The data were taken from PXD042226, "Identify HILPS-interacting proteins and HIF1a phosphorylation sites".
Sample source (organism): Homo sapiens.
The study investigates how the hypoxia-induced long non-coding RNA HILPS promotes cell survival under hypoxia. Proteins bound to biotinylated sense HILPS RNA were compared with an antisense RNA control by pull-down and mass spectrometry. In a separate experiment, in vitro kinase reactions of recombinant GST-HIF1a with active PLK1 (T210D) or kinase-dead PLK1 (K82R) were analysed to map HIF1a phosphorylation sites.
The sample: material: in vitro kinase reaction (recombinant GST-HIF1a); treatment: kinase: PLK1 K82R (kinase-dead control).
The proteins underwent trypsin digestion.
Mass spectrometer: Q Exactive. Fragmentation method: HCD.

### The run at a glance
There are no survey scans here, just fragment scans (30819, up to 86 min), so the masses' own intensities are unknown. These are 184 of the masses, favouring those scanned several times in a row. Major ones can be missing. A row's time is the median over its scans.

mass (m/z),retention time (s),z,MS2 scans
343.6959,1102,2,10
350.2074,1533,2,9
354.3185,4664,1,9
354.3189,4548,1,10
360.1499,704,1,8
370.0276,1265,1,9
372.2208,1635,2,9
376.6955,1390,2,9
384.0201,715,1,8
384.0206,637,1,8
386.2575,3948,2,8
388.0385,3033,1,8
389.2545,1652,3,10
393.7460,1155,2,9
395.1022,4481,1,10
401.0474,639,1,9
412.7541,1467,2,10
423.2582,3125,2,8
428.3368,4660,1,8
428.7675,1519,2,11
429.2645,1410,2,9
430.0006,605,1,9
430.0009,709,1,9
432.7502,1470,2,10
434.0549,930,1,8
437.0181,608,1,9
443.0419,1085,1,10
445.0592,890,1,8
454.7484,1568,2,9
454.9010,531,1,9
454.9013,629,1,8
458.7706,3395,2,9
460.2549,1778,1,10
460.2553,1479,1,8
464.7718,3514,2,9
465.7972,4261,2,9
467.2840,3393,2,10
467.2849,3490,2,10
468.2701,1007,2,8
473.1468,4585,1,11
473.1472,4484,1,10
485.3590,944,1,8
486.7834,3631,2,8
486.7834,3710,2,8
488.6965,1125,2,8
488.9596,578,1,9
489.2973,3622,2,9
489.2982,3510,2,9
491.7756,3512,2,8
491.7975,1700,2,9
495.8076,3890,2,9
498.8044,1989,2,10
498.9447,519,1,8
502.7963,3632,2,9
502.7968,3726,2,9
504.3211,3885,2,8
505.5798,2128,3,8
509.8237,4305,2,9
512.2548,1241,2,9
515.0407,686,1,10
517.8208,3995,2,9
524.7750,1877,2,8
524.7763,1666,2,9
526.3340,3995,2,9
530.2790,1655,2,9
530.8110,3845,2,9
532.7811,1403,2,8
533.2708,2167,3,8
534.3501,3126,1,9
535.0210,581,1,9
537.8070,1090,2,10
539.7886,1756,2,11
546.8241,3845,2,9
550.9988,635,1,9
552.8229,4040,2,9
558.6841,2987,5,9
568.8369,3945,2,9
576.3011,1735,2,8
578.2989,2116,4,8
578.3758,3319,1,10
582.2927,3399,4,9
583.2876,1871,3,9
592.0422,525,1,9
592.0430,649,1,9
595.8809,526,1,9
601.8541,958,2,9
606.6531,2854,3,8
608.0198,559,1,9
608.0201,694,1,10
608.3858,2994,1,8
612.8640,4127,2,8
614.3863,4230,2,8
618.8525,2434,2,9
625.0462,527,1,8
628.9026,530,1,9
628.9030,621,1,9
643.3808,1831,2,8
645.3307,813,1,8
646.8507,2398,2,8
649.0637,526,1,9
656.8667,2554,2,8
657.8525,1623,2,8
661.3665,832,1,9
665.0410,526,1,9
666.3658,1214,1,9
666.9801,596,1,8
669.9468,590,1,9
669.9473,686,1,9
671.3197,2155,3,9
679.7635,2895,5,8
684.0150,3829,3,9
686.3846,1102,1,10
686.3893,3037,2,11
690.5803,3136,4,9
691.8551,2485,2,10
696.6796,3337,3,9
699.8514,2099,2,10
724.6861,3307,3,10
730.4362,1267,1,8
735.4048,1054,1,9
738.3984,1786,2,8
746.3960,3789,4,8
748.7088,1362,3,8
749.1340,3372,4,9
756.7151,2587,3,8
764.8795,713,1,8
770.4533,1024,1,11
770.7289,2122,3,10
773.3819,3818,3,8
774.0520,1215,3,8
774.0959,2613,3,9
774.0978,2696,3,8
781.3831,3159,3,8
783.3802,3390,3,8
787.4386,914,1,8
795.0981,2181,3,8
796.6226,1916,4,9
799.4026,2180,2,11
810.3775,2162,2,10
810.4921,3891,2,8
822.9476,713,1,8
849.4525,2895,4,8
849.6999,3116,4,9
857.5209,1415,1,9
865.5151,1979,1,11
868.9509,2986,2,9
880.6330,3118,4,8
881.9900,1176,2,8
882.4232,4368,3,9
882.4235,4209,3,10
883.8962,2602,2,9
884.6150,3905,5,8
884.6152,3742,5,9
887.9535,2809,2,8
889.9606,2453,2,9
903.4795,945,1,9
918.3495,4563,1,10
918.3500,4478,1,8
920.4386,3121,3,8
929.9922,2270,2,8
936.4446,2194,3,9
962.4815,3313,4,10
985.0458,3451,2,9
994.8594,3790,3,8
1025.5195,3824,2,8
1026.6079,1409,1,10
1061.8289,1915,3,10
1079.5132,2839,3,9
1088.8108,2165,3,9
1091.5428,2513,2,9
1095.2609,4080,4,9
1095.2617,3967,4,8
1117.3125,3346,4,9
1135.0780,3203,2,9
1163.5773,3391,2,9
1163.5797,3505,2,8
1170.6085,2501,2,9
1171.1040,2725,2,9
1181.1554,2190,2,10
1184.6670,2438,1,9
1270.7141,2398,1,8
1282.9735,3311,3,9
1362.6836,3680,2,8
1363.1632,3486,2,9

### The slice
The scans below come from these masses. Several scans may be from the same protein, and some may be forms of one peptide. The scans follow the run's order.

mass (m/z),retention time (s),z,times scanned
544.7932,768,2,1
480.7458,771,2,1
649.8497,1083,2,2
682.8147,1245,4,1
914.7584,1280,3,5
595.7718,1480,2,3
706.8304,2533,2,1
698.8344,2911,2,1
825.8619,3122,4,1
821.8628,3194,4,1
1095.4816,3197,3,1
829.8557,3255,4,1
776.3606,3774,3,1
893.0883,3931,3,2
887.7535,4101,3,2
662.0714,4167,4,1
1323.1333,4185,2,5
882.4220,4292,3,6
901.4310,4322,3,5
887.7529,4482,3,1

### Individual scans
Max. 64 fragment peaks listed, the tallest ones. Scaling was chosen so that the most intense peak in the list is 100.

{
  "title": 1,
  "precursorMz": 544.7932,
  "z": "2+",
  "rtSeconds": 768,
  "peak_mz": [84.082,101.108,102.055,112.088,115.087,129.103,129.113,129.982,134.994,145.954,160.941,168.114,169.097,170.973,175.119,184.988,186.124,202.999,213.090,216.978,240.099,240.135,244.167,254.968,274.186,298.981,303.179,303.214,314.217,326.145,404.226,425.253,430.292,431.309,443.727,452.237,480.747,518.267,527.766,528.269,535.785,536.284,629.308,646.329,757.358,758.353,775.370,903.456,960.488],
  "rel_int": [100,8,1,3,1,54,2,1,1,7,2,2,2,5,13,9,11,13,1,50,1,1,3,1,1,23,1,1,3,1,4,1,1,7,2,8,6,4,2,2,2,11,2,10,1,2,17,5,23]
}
Peak labels: 84.082 = K-NH3 immonium, 960.488 = y8, 775.370 = y6, 175.119 = y1, 186.124 = b2, 536.284 = p-NH3^2, 646.329 = y5, 101.108 = a1, 452.237 = y7^2, 480.747 = y8^2, 903.456 = y7, 404.226 = y3, 518.267 = y4, 112.088 = R-NH3 immonium, 314.217 = b3, 168.114 = b2-H2O, 169.097 = b2-NH3, 129.113 = R immonium, 443.727 = y7-NH3^2, 535.785 = p-H2O^2, 758.353 = y6-NH3, 629.308 = y5-NH3, 303.179 = y2, 757.358 = y6-H2O, 425.253 = b4-H2O, 102.055 = E immonium
Proposed peptide: KGKEQNTQR
Conf.: high
Close rivals: none in contention
From: Hypoxia-inducible factor 1-alpha (HIF1A, Q16665)

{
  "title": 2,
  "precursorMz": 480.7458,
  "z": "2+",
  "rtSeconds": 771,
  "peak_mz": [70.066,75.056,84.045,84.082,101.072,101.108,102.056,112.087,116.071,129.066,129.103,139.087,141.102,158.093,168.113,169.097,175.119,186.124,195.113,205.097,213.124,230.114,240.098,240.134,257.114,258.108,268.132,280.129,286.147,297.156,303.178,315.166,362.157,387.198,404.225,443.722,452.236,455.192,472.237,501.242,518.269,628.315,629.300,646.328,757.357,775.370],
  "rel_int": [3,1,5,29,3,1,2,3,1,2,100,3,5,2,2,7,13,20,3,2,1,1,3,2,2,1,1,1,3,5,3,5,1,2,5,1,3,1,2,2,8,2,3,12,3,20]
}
Relative to scan 1, this peptide measures about 128.09 Da lighter. Recurring here: scan 1's y1, y2, y3, y4, y5, y6 and y7^2. Shifted by that mass: that scan's b3 to 186.124 (b2 here).
Peak labels: 84.082 = K-NH3 immonium, 186.124 = b2, 775.370 = y6, 175.119 = y1, 646.328 = y5, 518.269 = y4, 169.097 = b2-NH3, 297.156 = b3-H2O, 404.225 = y3, 84.045 = E-H2O immonium, 315.166 = b3, 629.300 = y5-NH3, 303.178 = y2, 757.357 = y6-H2O, 452.236 = y7^2, 112.087 = R-NH3 immonium, 101.072 = Q immonium, 240.098 = int(EQ-H2O), 102.056 = E immonium, 501.242 = y4-NH3, 472.237 = p-NH3^2, 168.113 = b2-H2O, 158.093 = y1-NH3, 387.198 = y3-NH3, 628.315 = y5-H2O, 258.108 = int(EQ), 101.108 = K immonium, 443.722 = y7-NH3^2, 230.114 = int(TQ)
Proposed peptide: GKEQNTQR
Conf.: high
Close rivals: none in contention
From: Hypoxia-inducible factor 1-alpha (HIF1A, Q16665)

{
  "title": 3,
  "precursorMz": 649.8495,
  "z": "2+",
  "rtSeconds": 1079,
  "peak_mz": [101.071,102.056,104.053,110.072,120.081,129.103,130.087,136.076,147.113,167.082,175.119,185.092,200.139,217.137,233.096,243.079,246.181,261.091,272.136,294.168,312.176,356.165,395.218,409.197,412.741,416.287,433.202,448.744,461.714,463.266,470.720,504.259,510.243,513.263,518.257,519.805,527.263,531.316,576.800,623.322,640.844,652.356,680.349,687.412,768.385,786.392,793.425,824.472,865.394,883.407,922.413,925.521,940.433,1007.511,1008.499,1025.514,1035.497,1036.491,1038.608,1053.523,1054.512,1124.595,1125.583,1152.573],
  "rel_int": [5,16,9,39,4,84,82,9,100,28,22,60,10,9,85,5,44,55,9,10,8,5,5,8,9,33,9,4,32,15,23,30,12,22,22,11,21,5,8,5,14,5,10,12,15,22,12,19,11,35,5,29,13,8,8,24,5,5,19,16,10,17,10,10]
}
Peak labels: 147.113 = y1, 233.096 = a2, 129.103 = y1-H2O, 130.087 = y1-NH3, 261.091 = b2, 246.181 = y2, 110.072 = H immonium, 883.407 = b7, 416.287 = y4, 461.714 = b8-H2O^2, 925.521 = y8, 1025.514 = a9, 470.720 = b8^2, 518.257 = b9-H2O^2, 527.263 = b9^2, 1038.608 = y9, 824.472 = y7, 1124.595 = a10, 102.056 = a1, 1053.523 = b9, 463.266 = y8^2, 768.385 = b6, 640.844 = p-H2O^2, 940.433 = b8, 510.243 = int(THRN[Deamidated]), 687.412 = y6, 865.394 = b7-H2O, 519.805 = y9^2, 294.168 = int(HR), 1152.573 = b10, 433.202 = b7-H2O^2, 104.053 = M immonium, 412.741 = y7^2, 272.136 = int(RN[Deamidated]), 576.800 = b10^2, 409.197 = int(HRN[Deamidated]), 243.079 = b2-H2O, 531.316 = y5, 395.218 = int(THR), 1036.491 = b9-NH3, 922.413 = b8-H2O, 1035.497 = b9-H2O, 356.165 = b3-H2O
Proposed peptide: EMLTHRN[Deamidated]GLVK
Conf.: high
Close rivals: none in contention
From: Hypoxia-inducible factor 1-alpha (HIF1A, Q16665)

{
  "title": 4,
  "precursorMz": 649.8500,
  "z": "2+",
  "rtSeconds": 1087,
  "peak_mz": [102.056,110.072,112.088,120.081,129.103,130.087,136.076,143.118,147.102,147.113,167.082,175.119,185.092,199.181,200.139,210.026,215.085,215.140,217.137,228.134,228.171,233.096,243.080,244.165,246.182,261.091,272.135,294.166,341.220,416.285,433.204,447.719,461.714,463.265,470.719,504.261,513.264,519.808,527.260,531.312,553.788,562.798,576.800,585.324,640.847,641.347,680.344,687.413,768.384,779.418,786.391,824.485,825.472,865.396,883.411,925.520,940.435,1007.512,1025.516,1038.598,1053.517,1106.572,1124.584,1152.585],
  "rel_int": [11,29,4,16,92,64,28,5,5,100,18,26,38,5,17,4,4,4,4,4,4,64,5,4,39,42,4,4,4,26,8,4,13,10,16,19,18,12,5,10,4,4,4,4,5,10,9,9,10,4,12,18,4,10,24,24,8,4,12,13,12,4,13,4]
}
Same precursor as scan 3 and at about the same time. Recurring here: that scan's y4, y5, y6, y7, y8, y8^2, y9 and y9^2.
Peak labels: 147.113 = y1, 129.103 = y1-H2O, 233.096 = a2, 130.087 = y1-NH3, 261.091 = b2, 246.182 = y2, 110.072 = H immonium, 416.285 = y4, 925.520 = y8, 883.411 = b7, 824.485 = y7, 470.719 = b8^2, 461.714 = b8-H2O^2, 1038.598 = y9, 1124.584 = a10, 1053.517 = b9, 519.808 = y9^2, 1025.516 = a9, 102.056 = a1, 865.396 = b7-H2O, 768.384 = b6, 463.265 = y8^2, 531.312 = y5, 687.413 = y6, 433.204 = b7-H2O^2, 940.435 = b8, 243.080 = b2-H2O, 640.847 = p-H2O^2, 527.260 = b9^2, 272.135 = int(RN[Deamidated]), 112.088 = R-NH3 immonium, 585.324 = y10^2, 576.800 = b10^2, 294.166 = int(HR), 1152.585 = b10, 228.171 = y2-H2O, 215.140 = int(LT)
Proposed peptide: EMLTHRN[Deamidated]GLVK
Conf.: high
Close rivals: none in contention
From: Hypoxia-inducible factor 1-alpha (HIF1A, Q16665)

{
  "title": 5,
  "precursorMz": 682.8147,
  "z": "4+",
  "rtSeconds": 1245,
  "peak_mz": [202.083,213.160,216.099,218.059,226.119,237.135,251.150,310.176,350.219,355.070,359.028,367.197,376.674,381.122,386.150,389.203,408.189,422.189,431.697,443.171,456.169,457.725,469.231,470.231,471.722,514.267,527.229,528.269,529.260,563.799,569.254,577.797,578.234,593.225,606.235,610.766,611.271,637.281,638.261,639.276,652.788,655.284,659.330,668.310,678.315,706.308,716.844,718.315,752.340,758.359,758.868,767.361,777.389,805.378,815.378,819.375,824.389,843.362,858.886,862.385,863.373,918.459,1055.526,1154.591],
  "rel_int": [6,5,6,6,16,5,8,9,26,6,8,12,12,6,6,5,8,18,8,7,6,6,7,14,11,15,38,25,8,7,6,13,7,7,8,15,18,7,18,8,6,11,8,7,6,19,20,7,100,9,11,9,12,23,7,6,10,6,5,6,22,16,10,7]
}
Peak labels: 752.340 = y6, 527.229 = y4, 350.219 = b3, 528.269 = b9^2, 805.378 = b7, 863.373 = y7-NH3, 716.844 = b12^2, 638.261 = y5-NH3, 226.119 = int(QP), 918.459 = b8, 577.797 = b10^2, 376.674 = y6^2, 367.197 = y3, 655.284 = y5, 824.389 = b14^2, 1055.526 = b9, 758.359 = b13-H2O^2, 767.361 = b13^2, 310.176 = y2, 251.150 = int(LH), 659.330 = b11^2, 606.235 = int(PQC[Carbamidomethyl]GY), 443.171 = int(PQC[Carbamidomethyl]G), 1154.591 = b10, 815.378 = b14-H2O^2, 218.059 = int(C[Carbamidomethyl]G), 216.099 = int(TN), 386.150 = int(PQC[Carbamidomethyl]), 678.315 = p-H2O^4, 456.169 = int(HC[Carbamidomethyl]TG), 202.083 = int(NS), 381.122 = int(C[Carbamidomethyl]GY), 213.160 = b2, 237.135 = int(HV)
Proposed peptide: VLHC[Carbamidomethyl]TGHIHVYDTNSNQPQC[Carbamidomethyl]GYK
Conf.: high
Close rivals: none in contention
From: Hypoxia-inducible factor 1-alpha (HIF1A, Q16665)

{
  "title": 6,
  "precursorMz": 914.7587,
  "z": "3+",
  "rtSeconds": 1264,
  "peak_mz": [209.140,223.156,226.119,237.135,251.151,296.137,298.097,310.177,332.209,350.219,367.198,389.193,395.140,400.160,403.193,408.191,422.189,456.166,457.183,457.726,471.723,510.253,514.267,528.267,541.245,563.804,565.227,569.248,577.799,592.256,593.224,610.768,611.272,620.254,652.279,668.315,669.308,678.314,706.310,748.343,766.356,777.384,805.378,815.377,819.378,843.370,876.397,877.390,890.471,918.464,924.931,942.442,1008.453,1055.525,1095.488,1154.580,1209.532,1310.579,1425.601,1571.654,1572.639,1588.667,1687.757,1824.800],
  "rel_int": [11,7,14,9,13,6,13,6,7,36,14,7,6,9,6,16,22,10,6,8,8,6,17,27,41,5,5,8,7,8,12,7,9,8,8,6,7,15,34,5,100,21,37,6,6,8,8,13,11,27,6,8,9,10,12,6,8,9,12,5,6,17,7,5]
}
Against scan 5, the neutral mass is about 14.02 Da heavier. Recurring here: that scan's b7, b8, b9, b9^2, b10, b10^2, y2 and y3. Shifted by that mass: scan 5's y4 to 541.245, y5 to 669.308, y6 to 766.356.
Peak labels: 766.356 = y6, 541.245 = y4, 805.378 = b7, 350.219 = b3, 918.464 = b8, 528.267 = b9^2, 777.384 = a7, 1588.667 = y13, 367.198 = y3, 226.119 = int(QP), 877.390 = y7-NH3, 251.151 = int(LH), 298.097 = int(HC[Carbamidomethyl]), 1095.488 = y9, 1425.601 = y12, 890.471 = a8, 209.140 = int(HV-CO), 456.166 = int(HC[Carbamidomethyl]TG), 1055.525 = b9, 237.135 = int(HV), 1008.453 = y8, 1310.579 = y11, 1209.532 = y10, 652.279 = y5-NH3, 620.254 = int(PQC[Propionamide]GY), 577.799 = b10^2, 332.209 = b3-H2O, 1687.757 = y14, 669.308 = y5, 223.156 = int(LH-CO), 310.177 = y2, 403.193 = b7^2, 395.140 = int(C[Propionamide]GY), 510.253 = b4, 924.931 = b16^2, 815.377 = b14-H2O^2, 1154.580 = b10, 668.315 = b6, 296.137 = int(TGH), 1571.654 = y13-NH3, 1824.800 = y15
Proposed peptide: VLHC[Carbamidomethyl]TGHIHVYDTNSNQPQC[Propionamide]GYK
Conf.: fairly high
Close rivals: none in contention
From: Hypoxia-inducible factor 1-alpha (HIF1A, Q16665)

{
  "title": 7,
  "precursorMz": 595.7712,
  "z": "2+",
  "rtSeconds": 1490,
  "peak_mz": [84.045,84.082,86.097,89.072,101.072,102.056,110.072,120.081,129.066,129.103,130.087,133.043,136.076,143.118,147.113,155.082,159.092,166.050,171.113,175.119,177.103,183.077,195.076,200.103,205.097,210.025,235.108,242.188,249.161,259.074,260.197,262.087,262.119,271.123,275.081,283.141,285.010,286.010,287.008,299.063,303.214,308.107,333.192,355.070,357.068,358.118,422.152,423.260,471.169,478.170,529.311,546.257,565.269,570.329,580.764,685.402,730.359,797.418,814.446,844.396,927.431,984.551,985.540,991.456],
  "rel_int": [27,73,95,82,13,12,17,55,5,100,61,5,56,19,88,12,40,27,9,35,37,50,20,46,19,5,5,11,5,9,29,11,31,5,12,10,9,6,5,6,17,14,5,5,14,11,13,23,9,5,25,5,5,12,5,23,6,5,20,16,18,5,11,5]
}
Peak labels: 129.103 = y1-H2O, 86.097 = L/I immonium, 147.113 = y1, 84.082 = K-NH3 immonium, 130.087 = y1-NH3, 136.076 = Y immonium, 120.081 = F immonium, 183.077 = b2-NH3, 200.103 = b2, 260.197 = y2, 84.045 = Q-NH3 immonium, 423.260 = y3, 844.396 = y6, 101.072 = Q immonium, 422.152 = int(NC[Carbamidomethyl]F), 570.329 = y4, 242.188 = y2-H2O, 283.141 = b3-CH4SO, 471.169 = int(C[Carbamidomethyl]FY), 730.359 = y5, 133.043 = C(cam) immonium
Proposed peptide: AQM[Oxidation]NC[Carbamidomethyl]FYLK
Conf.: high
Close rivals: none in contention
From: Hypoxia-inducible factor 1-alpha (HIF1A, Q16665)

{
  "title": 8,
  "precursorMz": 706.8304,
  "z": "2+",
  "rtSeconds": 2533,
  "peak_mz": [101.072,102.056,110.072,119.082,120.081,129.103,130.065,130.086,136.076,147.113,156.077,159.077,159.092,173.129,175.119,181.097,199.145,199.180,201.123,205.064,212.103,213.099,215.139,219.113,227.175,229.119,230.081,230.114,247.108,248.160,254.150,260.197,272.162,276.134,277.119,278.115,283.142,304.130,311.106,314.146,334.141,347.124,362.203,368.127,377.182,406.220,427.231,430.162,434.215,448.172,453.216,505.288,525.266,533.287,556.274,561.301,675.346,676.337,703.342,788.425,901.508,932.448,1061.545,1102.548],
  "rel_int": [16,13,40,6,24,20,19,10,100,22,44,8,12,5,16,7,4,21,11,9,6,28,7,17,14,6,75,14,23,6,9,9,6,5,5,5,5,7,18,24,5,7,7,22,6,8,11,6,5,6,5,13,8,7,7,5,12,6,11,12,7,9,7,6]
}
Peak labels: 136.076 = Y immonium, 156.077 = y1, 110.072 = H immonium, 213.099 = y2, 314.146 = y3, 120.081 = F immonium, 247.108 = b2-CH4SO, 368.127 = b3, 311.106 = b2, 101.072 = Q immonium, 102.056 = E immonium, 427.231 = y4, 703.342 = y6, 254.150 = int(GLT-H2O), 932.448 = y8, 304.130 = b3-CH4SO, 556.274 = y5, 272.162 = int(GLT), 377.182 = int(TQF), 1102.548 = y10
Proposed peptide: YM[Oxidation]GLTQFELTGH
Conf.: high
Close rivals: none in contention
From: Hypoxia-inducible factor 1-alpha (HIF1A, Q16665)

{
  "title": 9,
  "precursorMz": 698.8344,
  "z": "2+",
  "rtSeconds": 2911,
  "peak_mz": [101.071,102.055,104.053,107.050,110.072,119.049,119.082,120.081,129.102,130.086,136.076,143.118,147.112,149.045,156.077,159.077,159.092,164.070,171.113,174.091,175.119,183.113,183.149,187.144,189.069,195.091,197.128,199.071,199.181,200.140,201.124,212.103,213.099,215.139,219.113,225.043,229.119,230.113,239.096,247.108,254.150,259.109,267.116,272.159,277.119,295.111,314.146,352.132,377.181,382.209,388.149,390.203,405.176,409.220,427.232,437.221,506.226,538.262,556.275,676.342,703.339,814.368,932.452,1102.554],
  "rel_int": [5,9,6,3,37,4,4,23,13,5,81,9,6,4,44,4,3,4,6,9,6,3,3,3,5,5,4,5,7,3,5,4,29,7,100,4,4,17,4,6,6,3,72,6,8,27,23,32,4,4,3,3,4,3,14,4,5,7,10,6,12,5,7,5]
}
Compared with scan 8, the neutral mass is about 15.99 Da lighter. The peaks in common include that scan's y1, y2, y3, y4, y5, y6, y8 and y10. Moved by the same mass: that scan's b2 to 295.111, b3 to 352.132.
Peak labels: 136.076 = Y immonium, 267.116 = a2, 156.077 = y1, 110.072 = H immonium, 352.132 = b3, 213.099 = y2, 295.111 = b2, 314.146 = y3, 120.081 = F immonium, 230.113 = int(TQ), 427.232 = y4, 703.339 = y6, 556.275 = y5, 143.118 = int(GL-CO), 102.055 = E immonium, 277.119 = int(FE), 932.452 = y8, 538.262 = y5-H2O, 215.139 = int(LT), 104.053 = M immonium, 254.150 = int(GLT-H2O), 272.159 = int(GLT), 171.113 = int(GL), 814.368 = y7-NH3, 1102.554 = y10, 101.071 = Q immonium, 506.226 = int(TQFE), 189.069 = int(MG), 212.103 = int(TQ-H2O), 405.176 = int(QFE), 377.181 = int(TQF), 159.077 = int(TG), 197.128 = int(LT-H2O), 259.109 = int(FE-H2O), 187.144 = int(LT-CO), 390.203 = int(FEL), 409.220 = y4-H2O
Proposed peptide: YMGLTQFELTGH
Conf.: high
Close rivals: none in contention
From: Hypoxia-inducible factor 1-alpha (HIF1A, Q16665)

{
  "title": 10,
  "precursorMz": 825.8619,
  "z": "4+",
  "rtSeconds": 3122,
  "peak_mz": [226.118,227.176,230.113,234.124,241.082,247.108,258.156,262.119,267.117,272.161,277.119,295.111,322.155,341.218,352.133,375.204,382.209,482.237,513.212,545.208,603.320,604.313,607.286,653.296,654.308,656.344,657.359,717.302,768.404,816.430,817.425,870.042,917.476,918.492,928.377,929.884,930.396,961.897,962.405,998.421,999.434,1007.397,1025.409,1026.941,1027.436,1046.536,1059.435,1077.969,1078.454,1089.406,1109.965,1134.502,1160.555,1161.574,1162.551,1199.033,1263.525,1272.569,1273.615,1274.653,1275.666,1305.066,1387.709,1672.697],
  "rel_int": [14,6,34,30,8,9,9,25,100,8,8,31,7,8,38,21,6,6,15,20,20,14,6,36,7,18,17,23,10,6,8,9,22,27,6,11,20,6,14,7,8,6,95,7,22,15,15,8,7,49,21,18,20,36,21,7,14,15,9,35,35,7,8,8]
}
Peak labels: 267.117 = a2, 1025.409 = y8-CH4SO, 1089.406 = y8, 352.133 = b3, 295.111 = b2, 717.302 = y5, 545.208 = y8^2, 513.212 = y8-CH4SO^2, 962.405 = y15^2 M+1, 1263.525 = y10-CH4SO, 258.156 = y2-CH4SO, 272.161 = int(GLT), 322.155 = y2, 961.897 = y15^2
Proposed peptide: YMGLTQFELTGHSVFDFTHPC[Carbamidomethyl]DHEEM[Oxidation]R
Conf.: low
Close rivals: none in contention
From: Hypoxia-inducible factor 1-alpha (HIF1A, Q16665), if the peptide is right
Likely also present: NFILDQTNVSAAAQR [z=2] - 262.119 = b2, 375.204 = b3, 603.320 = y6, 816.430 = y8, 917.476 = y9

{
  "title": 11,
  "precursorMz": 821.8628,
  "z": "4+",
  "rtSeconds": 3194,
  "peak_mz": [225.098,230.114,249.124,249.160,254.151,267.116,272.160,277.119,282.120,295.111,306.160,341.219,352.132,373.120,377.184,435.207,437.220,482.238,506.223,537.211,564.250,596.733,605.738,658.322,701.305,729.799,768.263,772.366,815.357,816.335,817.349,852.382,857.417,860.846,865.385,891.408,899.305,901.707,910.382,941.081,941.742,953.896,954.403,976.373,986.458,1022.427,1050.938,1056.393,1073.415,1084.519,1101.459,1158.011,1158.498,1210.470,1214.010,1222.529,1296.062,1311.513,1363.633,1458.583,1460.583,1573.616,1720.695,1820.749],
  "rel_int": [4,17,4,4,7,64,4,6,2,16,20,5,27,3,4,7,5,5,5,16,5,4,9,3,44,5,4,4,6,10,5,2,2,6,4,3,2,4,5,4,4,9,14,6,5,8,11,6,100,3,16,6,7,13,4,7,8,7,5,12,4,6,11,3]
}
Peak labels: 1073.415 = y8, 267.116 = a2, 701.305 = y5, 352.132 = b3, 306.160 = y2, 230.114 = int(TQ), 537.211 = y8^2, 1101.459 = y18^2, 295.111 = b2, 954.403 = y15^2 M+1, 1210.470 = y9, 1458.583 = y11, 1720.695 = y13, 1050.938 = y17^2, 816.335 = y6, 953.896 = y15^2, 605.738 = y9^2, 1022.427 = y16^2, 1296.062 = y21^2, 254.151 = int(GLT-H2O), 1311.513 = y10, 435.207 = y3, 1222.529 = y20^2, 1056.393 = y8-NH3, 976.373 = y7, 1158.011 = y19^2, 1573.616 = y12, 815.357 = y20^3, 277.119 = int(FE), 860.846 = y13^2, 729.799 = y11^2, 817.349 = p-H2O^4, 564.250 = y4, 910.382 = y14^2, 506.223 = int(TQFE), 768.263 = int(PC[Carbamidomethyl]DHEE), 225.098 = int(HS), 596.733 = y9-H2O^2, 249.124 = int(FT), 1214.010 = y20-NH3^2, 377.184 = int(TQF), 272.160 = int(GLT), 373.120 = int(PC[Carbamidomethyl]D), 282.120 = int(GHS)
Proposed peptide: YMGLTQFELTGHSVFDFTHPC[Carbamidomethyl]DHEEMR
Conf.: high
Close rivals: none in contention
From: Hypoxia-inducible factor 1-alpha (HIF1A, Q16665)

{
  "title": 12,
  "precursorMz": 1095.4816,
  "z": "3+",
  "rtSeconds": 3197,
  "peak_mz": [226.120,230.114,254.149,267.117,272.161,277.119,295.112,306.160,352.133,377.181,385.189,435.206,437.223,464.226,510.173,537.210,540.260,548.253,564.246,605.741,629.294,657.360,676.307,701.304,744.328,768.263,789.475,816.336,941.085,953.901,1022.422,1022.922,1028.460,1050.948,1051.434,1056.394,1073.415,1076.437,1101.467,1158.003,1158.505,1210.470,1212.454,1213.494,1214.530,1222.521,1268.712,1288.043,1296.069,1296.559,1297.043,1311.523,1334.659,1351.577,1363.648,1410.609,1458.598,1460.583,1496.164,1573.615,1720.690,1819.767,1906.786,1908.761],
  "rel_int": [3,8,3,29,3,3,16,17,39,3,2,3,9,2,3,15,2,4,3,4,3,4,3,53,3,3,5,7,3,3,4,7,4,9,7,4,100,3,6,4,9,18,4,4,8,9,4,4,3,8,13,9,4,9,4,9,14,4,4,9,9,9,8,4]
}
Same neutral mass as scan 11, in a different charge state and at about the same time. The peaks in common include that scan's y13, y15^2, y16^2, y17^2, y18^2, y19^2, y20^2 and y21^2.
Peak labels: 1073.415 = y8, 701.304 = y5, 352.133 = b3, 267.117 = a2, 1210.470 = y9, 306.160 = y2, 295.112 = b2, 537.210 = y8^2, 1458.598 = y11, 1720.690 = y13, 1410.609 = y23^2, 1311.523 = y10, 1351.577 = y22-NH3^2, 1050.948 = y17^2, 1222.521 = y20^2, 1573.615 = y12, 1158.505 = y19^2 M+1, 1819.767 = y14, 230.114 = int(TQ), 1906.786 = y15, 816.336 = y6, 1022.922 = y16^2 M+1, 1101.467 = y18^2, 1158.003 = y19^2, 1056.394 = y8-NH3, 605.741 = y9^2, 1022.422 = y16^2, 548.253 = b5-H2O, 768.263 = int(PC[Carbamidomethyl]DHEE), 1296.069 = y21^2, 953.901 = y15^2, 272.161 = int(GLT), 564.246 = y4, 676.307 = b6-H2O, 254.149 = int(GLT-H2O), 277.119 = int(FE), 510.173 = int(HPC[Carbamidomethyl]D), 377.181 = int(TQF), 435.206 = y3
Proposed peptide: YMGLTQFELTGHSVFDFTHPC[Carbamidomethyl]DHEEMR
Conf.: high
Close rivals: none in contention
From: Hypoxia-inducible factor 1-alpha (HIF1A, Q16665)

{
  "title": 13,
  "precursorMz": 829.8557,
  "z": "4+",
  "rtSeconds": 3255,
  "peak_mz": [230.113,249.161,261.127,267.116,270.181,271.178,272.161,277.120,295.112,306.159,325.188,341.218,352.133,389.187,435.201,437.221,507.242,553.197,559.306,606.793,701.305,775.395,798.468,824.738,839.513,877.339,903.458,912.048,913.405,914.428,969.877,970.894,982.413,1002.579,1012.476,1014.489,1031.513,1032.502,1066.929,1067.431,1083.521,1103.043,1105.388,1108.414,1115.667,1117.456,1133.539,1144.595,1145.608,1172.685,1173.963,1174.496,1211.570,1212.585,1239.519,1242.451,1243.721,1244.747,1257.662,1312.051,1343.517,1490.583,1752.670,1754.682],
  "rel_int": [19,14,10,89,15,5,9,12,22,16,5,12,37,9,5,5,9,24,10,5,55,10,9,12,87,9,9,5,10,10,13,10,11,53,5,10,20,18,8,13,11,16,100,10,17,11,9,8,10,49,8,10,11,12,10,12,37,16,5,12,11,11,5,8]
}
Peak labels: nothing assigned
Proposed peptide: no confident match

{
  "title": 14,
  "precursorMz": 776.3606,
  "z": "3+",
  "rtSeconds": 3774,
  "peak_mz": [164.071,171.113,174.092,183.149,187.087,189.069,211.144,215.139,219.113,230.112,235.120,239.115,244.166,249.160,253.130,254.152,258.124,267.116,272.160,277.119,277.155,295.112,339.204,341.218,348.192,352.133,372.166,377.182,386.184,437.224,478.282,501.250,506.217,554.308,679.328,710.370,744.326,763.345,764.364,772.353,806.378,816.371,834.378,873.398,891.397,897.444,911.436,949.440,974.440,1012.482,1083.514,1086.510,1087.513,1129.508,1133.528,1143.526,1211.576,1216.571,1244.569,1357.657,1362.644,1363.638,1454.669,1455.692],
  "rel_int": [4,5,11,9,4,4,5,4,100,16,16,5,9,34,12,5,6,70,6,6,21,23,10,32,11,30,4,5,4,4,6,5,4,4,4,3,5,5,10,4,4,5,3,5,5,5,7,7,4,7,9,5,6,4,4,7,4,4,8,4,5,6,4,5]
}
Against scan 9, the neutral mass is about 930.41 Da heavier. Recurring here: that scan's b2 and b3. Moved by the same mass: that scan's y2 to 1143.526 (y10 here), y3 to 1244.569 (y11 here), y4 to 1357.657 (y12 here).
Peak labels: 267.116 = a2, 352.133 = b3, 295.112 = b2, 235.120 = y2-H2O, 253.130 = y2, 1083.514 = b9, 1244.569 = y11, 1143.526 = y10, 949.440 = y8, 272.160 = int(GLT), 1087.513 = y9 M+1, 1086.510 = y9, 254.152 = int(GLT-H2O), 377.182 = int(TQF), 501.250 = y4, 763.345 = y6, 1357.657 = y12, 679.328 = y12^2, 386.184 = int(FTH)
Proposed peptide: YMGLTQFELTGHSVFDFTHP
Conf.: fairly high
Close rivals: none in contention
From: Hypoxia-inducible factor 1-alpha (HIF1A, Q16665)

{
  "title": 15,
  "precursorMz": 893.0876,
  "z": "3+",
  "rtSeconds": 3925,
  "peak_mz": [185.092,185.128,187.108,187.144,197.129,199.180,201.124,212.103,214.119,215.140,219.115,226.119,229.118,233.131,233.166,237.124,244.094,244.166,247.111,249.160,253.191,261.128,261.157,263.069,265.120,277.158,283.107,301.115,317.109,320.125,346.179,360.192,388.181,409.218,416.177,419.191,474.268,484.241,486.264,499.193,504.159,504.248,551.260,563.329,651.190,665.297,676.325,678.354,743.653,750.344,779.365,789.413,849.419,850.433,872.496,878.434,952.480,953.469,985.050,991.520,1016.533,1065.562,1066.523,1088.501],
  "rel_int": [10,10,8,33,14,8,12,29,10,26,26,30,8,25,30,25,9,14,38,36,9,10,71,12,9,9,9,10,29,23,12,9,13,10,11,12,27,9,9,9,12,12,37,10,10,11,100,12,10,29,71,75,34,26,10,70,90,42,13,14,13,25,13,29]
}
Peak labels: 676.325 = y6, 952.480 = y8, 789.413 = y7, 261.157 = y2, 849.419 = b8, 317.109 = int(SDN), 750.344 = b7, 474.268 = y4, 1065.562 = y9, 320.125 = int(DGF), 419.191 = int(DGFV), 346.179 = int(VM[Oxidation]V), 504.248 = b5, 416.177 = int(SDNV), 185.128 = b2
Proposed peptide: ALDGFVM[Oxidation]VLTDDGDM[Oxidation]IYISDNVNK
Conf.: fairly high
Close rivals: none in contention
From: Hypoxia-inducible factor 1-alpha (HIF1A, Q16665)

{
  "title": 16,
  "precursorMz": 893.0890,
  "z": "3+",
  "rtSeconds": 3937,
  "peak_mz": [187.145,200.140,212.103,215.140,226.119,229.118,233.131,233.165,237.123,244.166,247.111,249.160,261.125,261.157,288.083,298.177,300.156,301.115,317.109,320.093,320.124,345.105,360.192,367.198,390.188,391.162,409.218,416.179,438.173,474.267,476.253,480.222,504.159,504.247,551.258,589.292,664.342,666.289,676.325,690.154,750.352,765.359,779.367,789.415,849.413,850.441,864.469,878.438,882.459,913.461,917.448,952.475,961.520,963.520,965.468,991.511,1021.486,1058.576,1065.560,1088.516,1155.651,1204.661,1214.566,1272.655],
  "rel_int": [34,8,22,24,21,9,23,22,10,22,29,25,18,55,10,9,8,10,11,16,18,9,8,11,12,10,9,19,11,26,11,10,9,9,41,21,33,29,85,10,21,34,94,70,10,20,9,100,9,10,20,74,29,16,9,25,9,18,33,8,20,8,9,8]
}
The same precursor as scan 15 and at about the same time. The peaks in common include scan 15's b7, b8, y2, y4, y6, y7, y8 and y9.
Peak labels: 676.325 = y6, 952.475 = y8, 789.415 = y7, 261.157 = y2, 1065.560 = y9, 474.267 = y4, 589.292 = y5, 750.352 = b7, 416.179 = int(SDNV), 320.124 = int(DGF), 320.093 = int(GDM[Oxidation]), 317.109 = int(SDN), 476.253 = a5, 849.413 = b8, 288.083 = int(DDG), 504.247 = b5, 300.156 = b3
Proposed peptide: ALDGFVM[Oxidation]VLTDDGDM[Oxidation]IYISDNVNK
Conf.: fairly high
Close rivals: none in contention
From: Hypoxia-inducible factor 1-alpha (HIF1A, Q16665)

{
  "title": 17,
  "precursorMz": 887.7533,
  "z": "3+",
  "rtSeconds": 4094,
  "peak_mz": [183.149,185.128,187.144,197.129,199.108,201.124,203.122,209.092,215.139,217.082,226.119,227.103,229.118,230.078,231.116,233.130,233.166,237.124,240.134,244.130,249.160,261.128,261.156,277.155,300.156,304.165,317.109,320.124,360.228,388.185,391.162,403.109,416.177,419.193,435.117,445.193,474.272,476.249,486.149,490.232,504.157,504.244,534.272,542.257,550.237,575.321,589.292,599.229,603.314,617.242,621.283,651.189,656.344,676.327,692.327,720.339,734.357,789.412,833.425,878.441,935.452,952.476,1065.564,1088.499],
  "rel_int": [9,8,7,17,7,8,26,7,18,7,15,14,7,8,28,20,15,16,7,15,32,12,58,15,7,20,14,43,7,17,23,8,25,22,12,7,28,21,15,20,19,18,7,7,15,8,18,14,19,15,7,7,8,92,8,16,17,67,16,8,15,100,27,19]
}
Against scan 15, the neutral mass is about 16.00 Da lighter. Recurring here: that scan's b2, b5, y2, y4, y6, y7, y8 and y9. Moved by the same mass: scan 15's b7 to 734.357, b8 to 833.425.
Peak labels: 952.476 = y8, 676.327 = y6, 789.412 = y7, 261.156 = y2, 320.124 = int(DGF), 249.160 = int(IY-CO), 474.272 = y4, 231.116 = int(VM), 1065.564 = y9, 203.122 = int(VM-CO), 416.177 = int(SDNV), 419.193 = int(DGFV), 476.249 = a5, 233.130 = int(M[Oxidation]I-CO), 304.165 = int(GFV), 603.314 = b6, 215.139 = int(LT), 504.244 = b5, 589.292 = y5, 734.357 = b7, 197.129 = int(LT-H2O), 833.425 = b8, 935.452 = y8-NH3, 244.130 = y2-NH3, 277.155 = int(IY), 317.109 = int(SDN), 435.117 = int(DGDM[Oxidation]), 261.128 = int(M[Oxidation]I), 403.109 = int(DDGD), 575.321 = a6, 201.124 = int(IS), 230.078 = int(DN), 185.128 = b2, 187.144 = int(LT-CO), 229.118 = int(LD), 445.193 = int(LTDD), 300.156 = b3, 360.228 = y3, 217.082 = int(TD)
Proposed peptide: ALDGFVMVLTDDGDM[Oxidation]IYISDNVNK
Conf.: high
Close rivals: none in contention
From: Hypoxia-inducible factor 1-alpha (HIF1A, Q16665)

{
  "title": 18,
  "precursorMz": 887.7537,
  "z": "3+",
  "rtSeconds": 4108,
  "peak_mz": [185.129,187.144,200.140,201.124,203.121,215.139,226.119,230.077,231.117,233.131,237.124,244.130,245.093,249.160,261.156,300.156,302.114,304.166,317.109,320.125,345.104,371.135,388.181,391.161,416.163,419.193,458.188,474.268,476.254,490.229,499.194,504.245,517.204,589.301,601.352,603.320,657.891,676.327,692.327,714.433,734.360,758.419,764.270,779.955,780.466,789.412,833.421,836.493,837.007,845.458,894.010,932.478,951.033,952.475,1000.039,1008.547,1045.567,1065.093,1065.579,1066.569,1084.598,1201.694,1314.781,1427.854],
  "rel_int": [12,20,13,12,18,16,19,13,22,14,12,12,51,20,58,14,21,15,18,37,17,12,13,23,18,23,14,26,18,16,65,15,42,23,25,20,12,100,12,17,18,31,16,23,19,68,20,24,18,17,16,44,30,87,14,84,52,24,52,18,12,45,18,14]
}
Same precursor as scan 17 and at about the same time. Recurring here: scan 17's b7, b8, y2, y4, y5, y6, y7 and y8.
Peak labels: 676.327 = y6, 952.475 = y8, 789.412 = y7, 261.156 = y2, 320.125 = int(DGF), 474.268 = y4, 419.193 = int(DGFV), 589.301 = y5, 603.320 = b6, 833.421 = b8, 476.254 = a5, 734.360 = b7, 317.109 = int(SDN), 304.166 = int(GFV), 504.245 = b5, 300.156 = b3, 244.130 = y2-NH3, 185.129 = b2
Proposed peptide: ALDGFVMVLTDDGDM[Oxidation]IYISDNVNK
Conf.: high
Close rivals: none in contention
From: Hypoxia-inducible factor 1-alpha (HIF1A, Q16665)

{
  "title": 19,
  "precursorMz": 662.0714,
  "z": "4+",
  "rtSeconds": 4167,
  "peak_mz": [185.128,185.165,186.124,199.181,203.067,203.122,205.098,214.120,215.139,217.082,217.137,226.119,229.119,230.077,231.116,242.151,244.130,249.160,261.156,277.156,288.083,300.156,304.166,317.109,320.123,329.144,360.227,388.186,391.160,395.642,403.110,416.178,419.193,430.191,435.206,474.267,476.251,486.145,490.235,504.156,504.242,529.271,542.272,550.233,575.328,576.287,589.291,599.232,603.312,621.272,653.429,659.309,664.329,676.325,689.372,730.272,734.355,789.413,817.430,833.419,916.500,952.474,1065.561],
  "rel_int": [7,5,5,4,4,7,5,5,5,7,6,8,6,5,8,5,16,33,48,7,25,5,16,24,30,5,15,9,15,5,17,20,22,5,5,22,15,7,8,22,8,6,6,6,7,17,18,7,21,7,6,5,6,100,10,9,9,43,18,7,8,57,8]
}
Compared with scan 17, the neutral mass is about 15.98 Da lighter. Shared peaks include that scan's y2, y3, y4, y5, y6, y7, y8 and y9.
Peak labels: 676.325 = y6, 952.474 = y8, 261.156 = y2, 789.413 = y7, 249.160 = int(IY-CO), 320.123 = int(DGF), 288.083 = int(DDG), 317.109 = int(SDN), 419.193 = int(DGFV), 474.267 = y4, 603.312 = b6, 416.178 = int(SDNV), 589.291 = y5, 403.110 = int(DDGD), 304.166 = int(GFV), 244.130 = y2-NH3, 360.227 = y3, 476.251 = a5, 734.355 = b7, 1065.561 = y9, 504.242 = b5, 231.116 = int(VM), 833.419 = b8, 217.082 = int(TD), 277.156 = int(IY), 185.128 = b2, 203.122 = int(VM-CO), 229.119 = y4-NH3^2, 215.139 = int(LT), 230.077 = int(DN), 659.309 = y6-NH3, 214.120 = int(NV), 205.098 = int(GF), 435.206 = int(GFVM), 300.156 = b3, 329.144 = int(DNV), 430.191 = int(ISDN), 186.124 = int(NV-CO), 203.067 = int(SD)
Proposed peptide: ALDGFVMVLTDDGDMIYISDNVNK
Conf.: high
Close rivals: none in contention
From: Hypoxia-inducible factor 1-alpha (HIF1A, Q16665)
Likely also present: GLAEDIENEVVQITWNR [z=3] - 242.151 = b3, 576.287 = y4, 689.372 = y5, 817.430 = y6, 916.500 = y7

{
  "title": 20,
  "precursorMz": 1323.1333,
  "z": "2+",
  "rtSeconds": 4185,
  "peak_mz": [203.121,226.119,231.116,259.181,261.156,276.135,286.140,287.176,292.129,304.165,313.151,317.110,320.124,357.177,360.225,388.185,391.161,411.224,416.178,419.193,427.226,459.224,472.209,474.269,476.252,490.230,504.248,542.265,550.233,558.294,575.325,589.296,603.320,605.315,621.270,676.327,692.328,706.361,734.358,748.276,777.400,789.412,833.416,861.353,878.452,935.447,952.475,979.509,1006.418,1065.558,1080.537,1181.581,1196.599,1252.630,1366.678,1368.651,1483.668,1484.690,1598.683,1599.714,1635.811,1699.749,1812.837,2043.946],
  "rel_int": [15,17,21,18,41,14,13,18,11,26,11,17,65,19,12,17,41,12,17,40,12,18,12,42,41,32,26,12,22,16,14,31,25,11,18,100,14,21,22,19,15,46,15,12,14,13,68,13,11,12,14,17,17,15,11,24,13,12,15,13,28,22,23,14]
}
Same neutral mass as scan 19, at another charge and at about the same time. The peaks in common include scan 19's y2, y3, y4, y5, y6, y7, y8 and y9.
Peak labels: 676.327 = y6, 952.475 = y8, 320.124 = int(DGF), 789.412 = y7, 474.269 = y4, 476.252 = a5, 261.156 = y2, 419.193 = int(DGFV), 589.296 = y5, 504.248 = b5, 304.165 = int(GFV), 603.320 = b6, 1368.651 = y12, 1812.837 = y16, 1699.749 = y15, 734.358 = b7, 231.116 = int(VM), 706.361 = a7, 357.177 = b4, 416.178 = int(SDNV), 1196.599 = y10, 317.110 = int(SDN), 833.416 = b8, 203.121 = int(VM-CO), 1483.668 = y13, 935.447 = y8-NH3, 286.140 = int(LDG), 1065.558 = y9, 360.225 = y3
Proposed peptide: ALDGFVMVLTDDGDMIYISDNVNK
Conf.: high
Close rivals: none in contention
From: Hypoxia-inducible factor 1-alpha (HIF1A, Q16665)

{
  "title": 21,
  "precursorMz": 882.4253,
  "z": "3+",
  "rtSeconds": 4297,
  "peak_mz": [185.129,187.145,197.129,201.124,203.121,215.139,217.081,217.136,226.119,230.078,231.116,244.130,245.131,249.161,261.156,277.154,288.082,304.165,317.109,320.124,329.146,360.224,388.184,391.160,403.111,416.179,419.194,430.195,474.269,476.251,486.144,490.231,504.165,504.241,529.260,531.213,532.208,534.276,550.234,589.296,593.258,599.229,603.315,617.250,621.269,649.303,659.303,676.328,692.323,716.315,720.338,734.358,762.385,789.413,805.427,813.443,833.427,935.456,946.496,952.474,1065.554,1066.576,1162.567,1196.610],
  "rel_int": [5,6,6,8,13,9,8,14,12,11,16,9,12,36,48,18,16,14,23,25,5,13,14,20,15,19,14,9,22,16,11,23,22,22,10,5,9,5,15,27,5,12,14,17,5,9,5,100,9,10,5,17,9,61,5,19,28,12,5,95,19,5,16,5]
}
The same neutral mass as scan 20, at another charge, but 2 min later. Recurring here: that scan's y3, y4, y5, y6, y7, y8, y9 and y10.
Peak labels: 676.328 = y6, 952.474 = y8, 789.413 = y7, 261.156 = y2, 249.161 = int(IY-CO), 833.427 = b8, 589.296 = y5, 320.124 = int(DGF), 317.109 = int(SDN), 504.241 = b5, 474.269 = y4, 416.179 = int(SDNV), 1065.554 = y9, 277.154 = int(IY), 734.358 = b7, 1162.567 = b11, 288.082 = int(DDG), 476.251 = a5, 231.116 = int(VM), 403.111 = int(DDGD), 304.165 = int(GFV), 603.315 = b6, 419.194 = int(DGFV), 217.136 = int(MI-CO), 360.224 = y3, 203.121 = int(VM-CO), 245.131 = int(MI), 935.456 = y8-NH3, 230.078 = int(DN), 430.195 = int(ISDN), 244.130 = y2-NH3, 215.139 = int(LT), 201.124 = int(IS), 217.081 = int(TD), 187.145 = int(LT-CO), 197.129 = int(LT-H2O), 805.427 = a8, 185.129 = b2, 659.303 = y6-NH3, 946.496 = b9, 329.146 = int(DNV), 1196.610 = y10
Proposed peptide: ALDGFVMVLTDDGDMIYISDNVNK
Conf.: high
Close rivals: none in contention
From: Hypoxia-inducible factor 1-alpha (HIF1A, Q16665)

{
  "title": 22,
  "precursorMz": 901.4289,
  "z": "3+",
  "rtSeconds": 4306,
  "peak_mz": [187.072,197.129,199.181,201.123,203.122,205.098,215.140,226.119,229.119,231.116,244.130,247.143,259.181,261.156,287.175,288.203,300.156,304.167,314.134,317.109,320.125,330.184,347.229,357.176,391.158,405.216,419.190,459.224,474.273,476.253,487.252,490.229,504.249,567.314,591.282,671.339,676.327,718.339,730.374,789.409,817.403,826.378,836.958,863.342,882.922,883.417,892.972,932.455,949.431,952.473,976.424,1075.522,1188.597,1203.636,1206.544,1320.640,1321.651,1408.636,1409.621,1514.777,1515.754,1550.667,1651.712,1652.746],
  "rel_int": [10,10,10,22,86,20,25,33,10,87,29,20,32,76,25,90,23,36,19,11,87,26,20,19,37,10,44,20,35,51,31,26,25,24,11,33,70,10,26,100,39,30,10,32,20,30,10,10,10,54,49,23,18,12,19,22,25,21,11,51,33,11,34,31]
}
Peak labels: nothing assigned
Proposed peptide: no confident match

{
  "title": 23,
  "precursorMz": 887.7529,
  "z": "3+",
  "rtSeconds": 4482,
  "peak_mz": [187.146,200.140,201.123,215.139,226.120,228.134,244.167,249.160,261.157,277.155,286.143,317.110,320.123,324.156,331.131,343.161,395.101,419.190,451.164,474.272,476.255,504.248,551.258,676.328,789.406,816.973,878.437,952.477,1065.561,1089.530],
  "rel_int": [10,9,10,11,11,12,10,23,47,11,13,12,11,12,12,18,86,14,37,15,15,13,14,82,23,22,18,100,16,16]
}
Peak labels: 952.477 = y8, 676.328 = y6, 261.157 = y2, 249.160 = int(IY-CO), 789.406 = y7, 1065.561 = y9, 474.272 = y4, 476.255 = a5, 286.143 = y5-H2O^2, 504.248 = b5, 317.110 = int(SDN), 215.139 = int(LT), 320.123 = int(DGF), 277.155 = int(IY), 201.123 = int(IS), 187.146 = int(LT-CO)
Proposed peptide: ALDGFVM[Oxidation]VLTDDGDMIYISDNVNK
Conf.: low
Close rivals: ALDGFVMVLTDDGDM[Oxidation]IYISDNVNK (low)
Positional isomers that this scan does not fully resolve.
From: Hypoxia-inducible factor 1-alpha (HIF1A, Q16665)

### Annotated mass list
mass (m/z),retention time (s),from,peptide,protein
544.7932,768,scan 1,KGKEQNTQR,HIF1A
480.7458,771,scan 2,GKEQNTQR,HIF1A
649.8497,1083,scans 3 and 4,EMLTHRN[Deamidated]GLVK,HIF1A
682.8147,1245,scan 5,VLHC[Carbamidomethyl]TGHIHVYDTNSNQPQC[Carbamidomethyl]GYK,HIF1A
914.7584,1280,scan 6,VLHC[Carbamidomethyl]TGHIHVYDTNSNQPQC[Propionamide]GYK,HIF1A
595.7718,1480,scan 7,AQM[Oxidation]NC[Carbamidomethyl]FYLK,HIF1A
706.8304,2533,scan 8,YM[Oxidation]GLTQFELTGH,HIF1A
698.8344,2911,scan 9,YMGLTQFELTGH,HIF1A
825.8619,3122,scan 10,YMGLTQFELTGHSVFDFTHPC[Carbamidomethyl]DHEEM[Oxidation]R (uncertain),"HIF1A, if the peptide is right"
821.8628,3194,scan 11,YMGLTQFELTGHSVFDFTHPC[Carbamidomethyl]DHEEMR,HIF1A
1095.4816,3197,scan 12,YMGLTQFELTGHSVFDFTHPC[Carbamidomethyl]DHEEMR,HIF1A
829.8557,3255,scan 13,unknown,-
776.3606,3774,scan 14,YMGLTQFELTGHSVFDFTHP,HIF1A
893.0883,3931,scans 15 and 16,ALDGFVM[Oxidation]VLTDDGDM[Oxidation]IYISDNVNK,HIF1A
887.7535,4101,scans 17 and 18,ALDGFVMVLTDDGDM[Oxidation]IYISDNVNK,HIF1A
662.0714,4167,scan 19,ALDGFVMVLTDDGDMIYISDNVNK,HIF1A
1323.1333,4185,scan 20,ALDGFVMVLTDDGDMIYISDNVNK,HIF1A
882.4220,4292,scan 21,ALDGFVMVLTDDGDMIYISDNVNK,HIF1A
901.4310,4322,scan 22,unknown,-
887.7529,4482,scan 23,ALDGFVM[Oxidation]VLTDDGDMIYISDNVNK (site uncertain),HIF1A

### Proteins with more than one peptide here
- Scans 1, 2, 3, 4, 5, 6, 7, 8, 9, 11, 12, 14, 15, 16, 17, 18, 19, 20, 21 and 23: 9 peptides of Hypoxia-inducible factor 1-alpha (HIF1A, Q16665). These scans cover residues 86-165 and 191-213 of its 826 residues. Scan 10 may belong here too.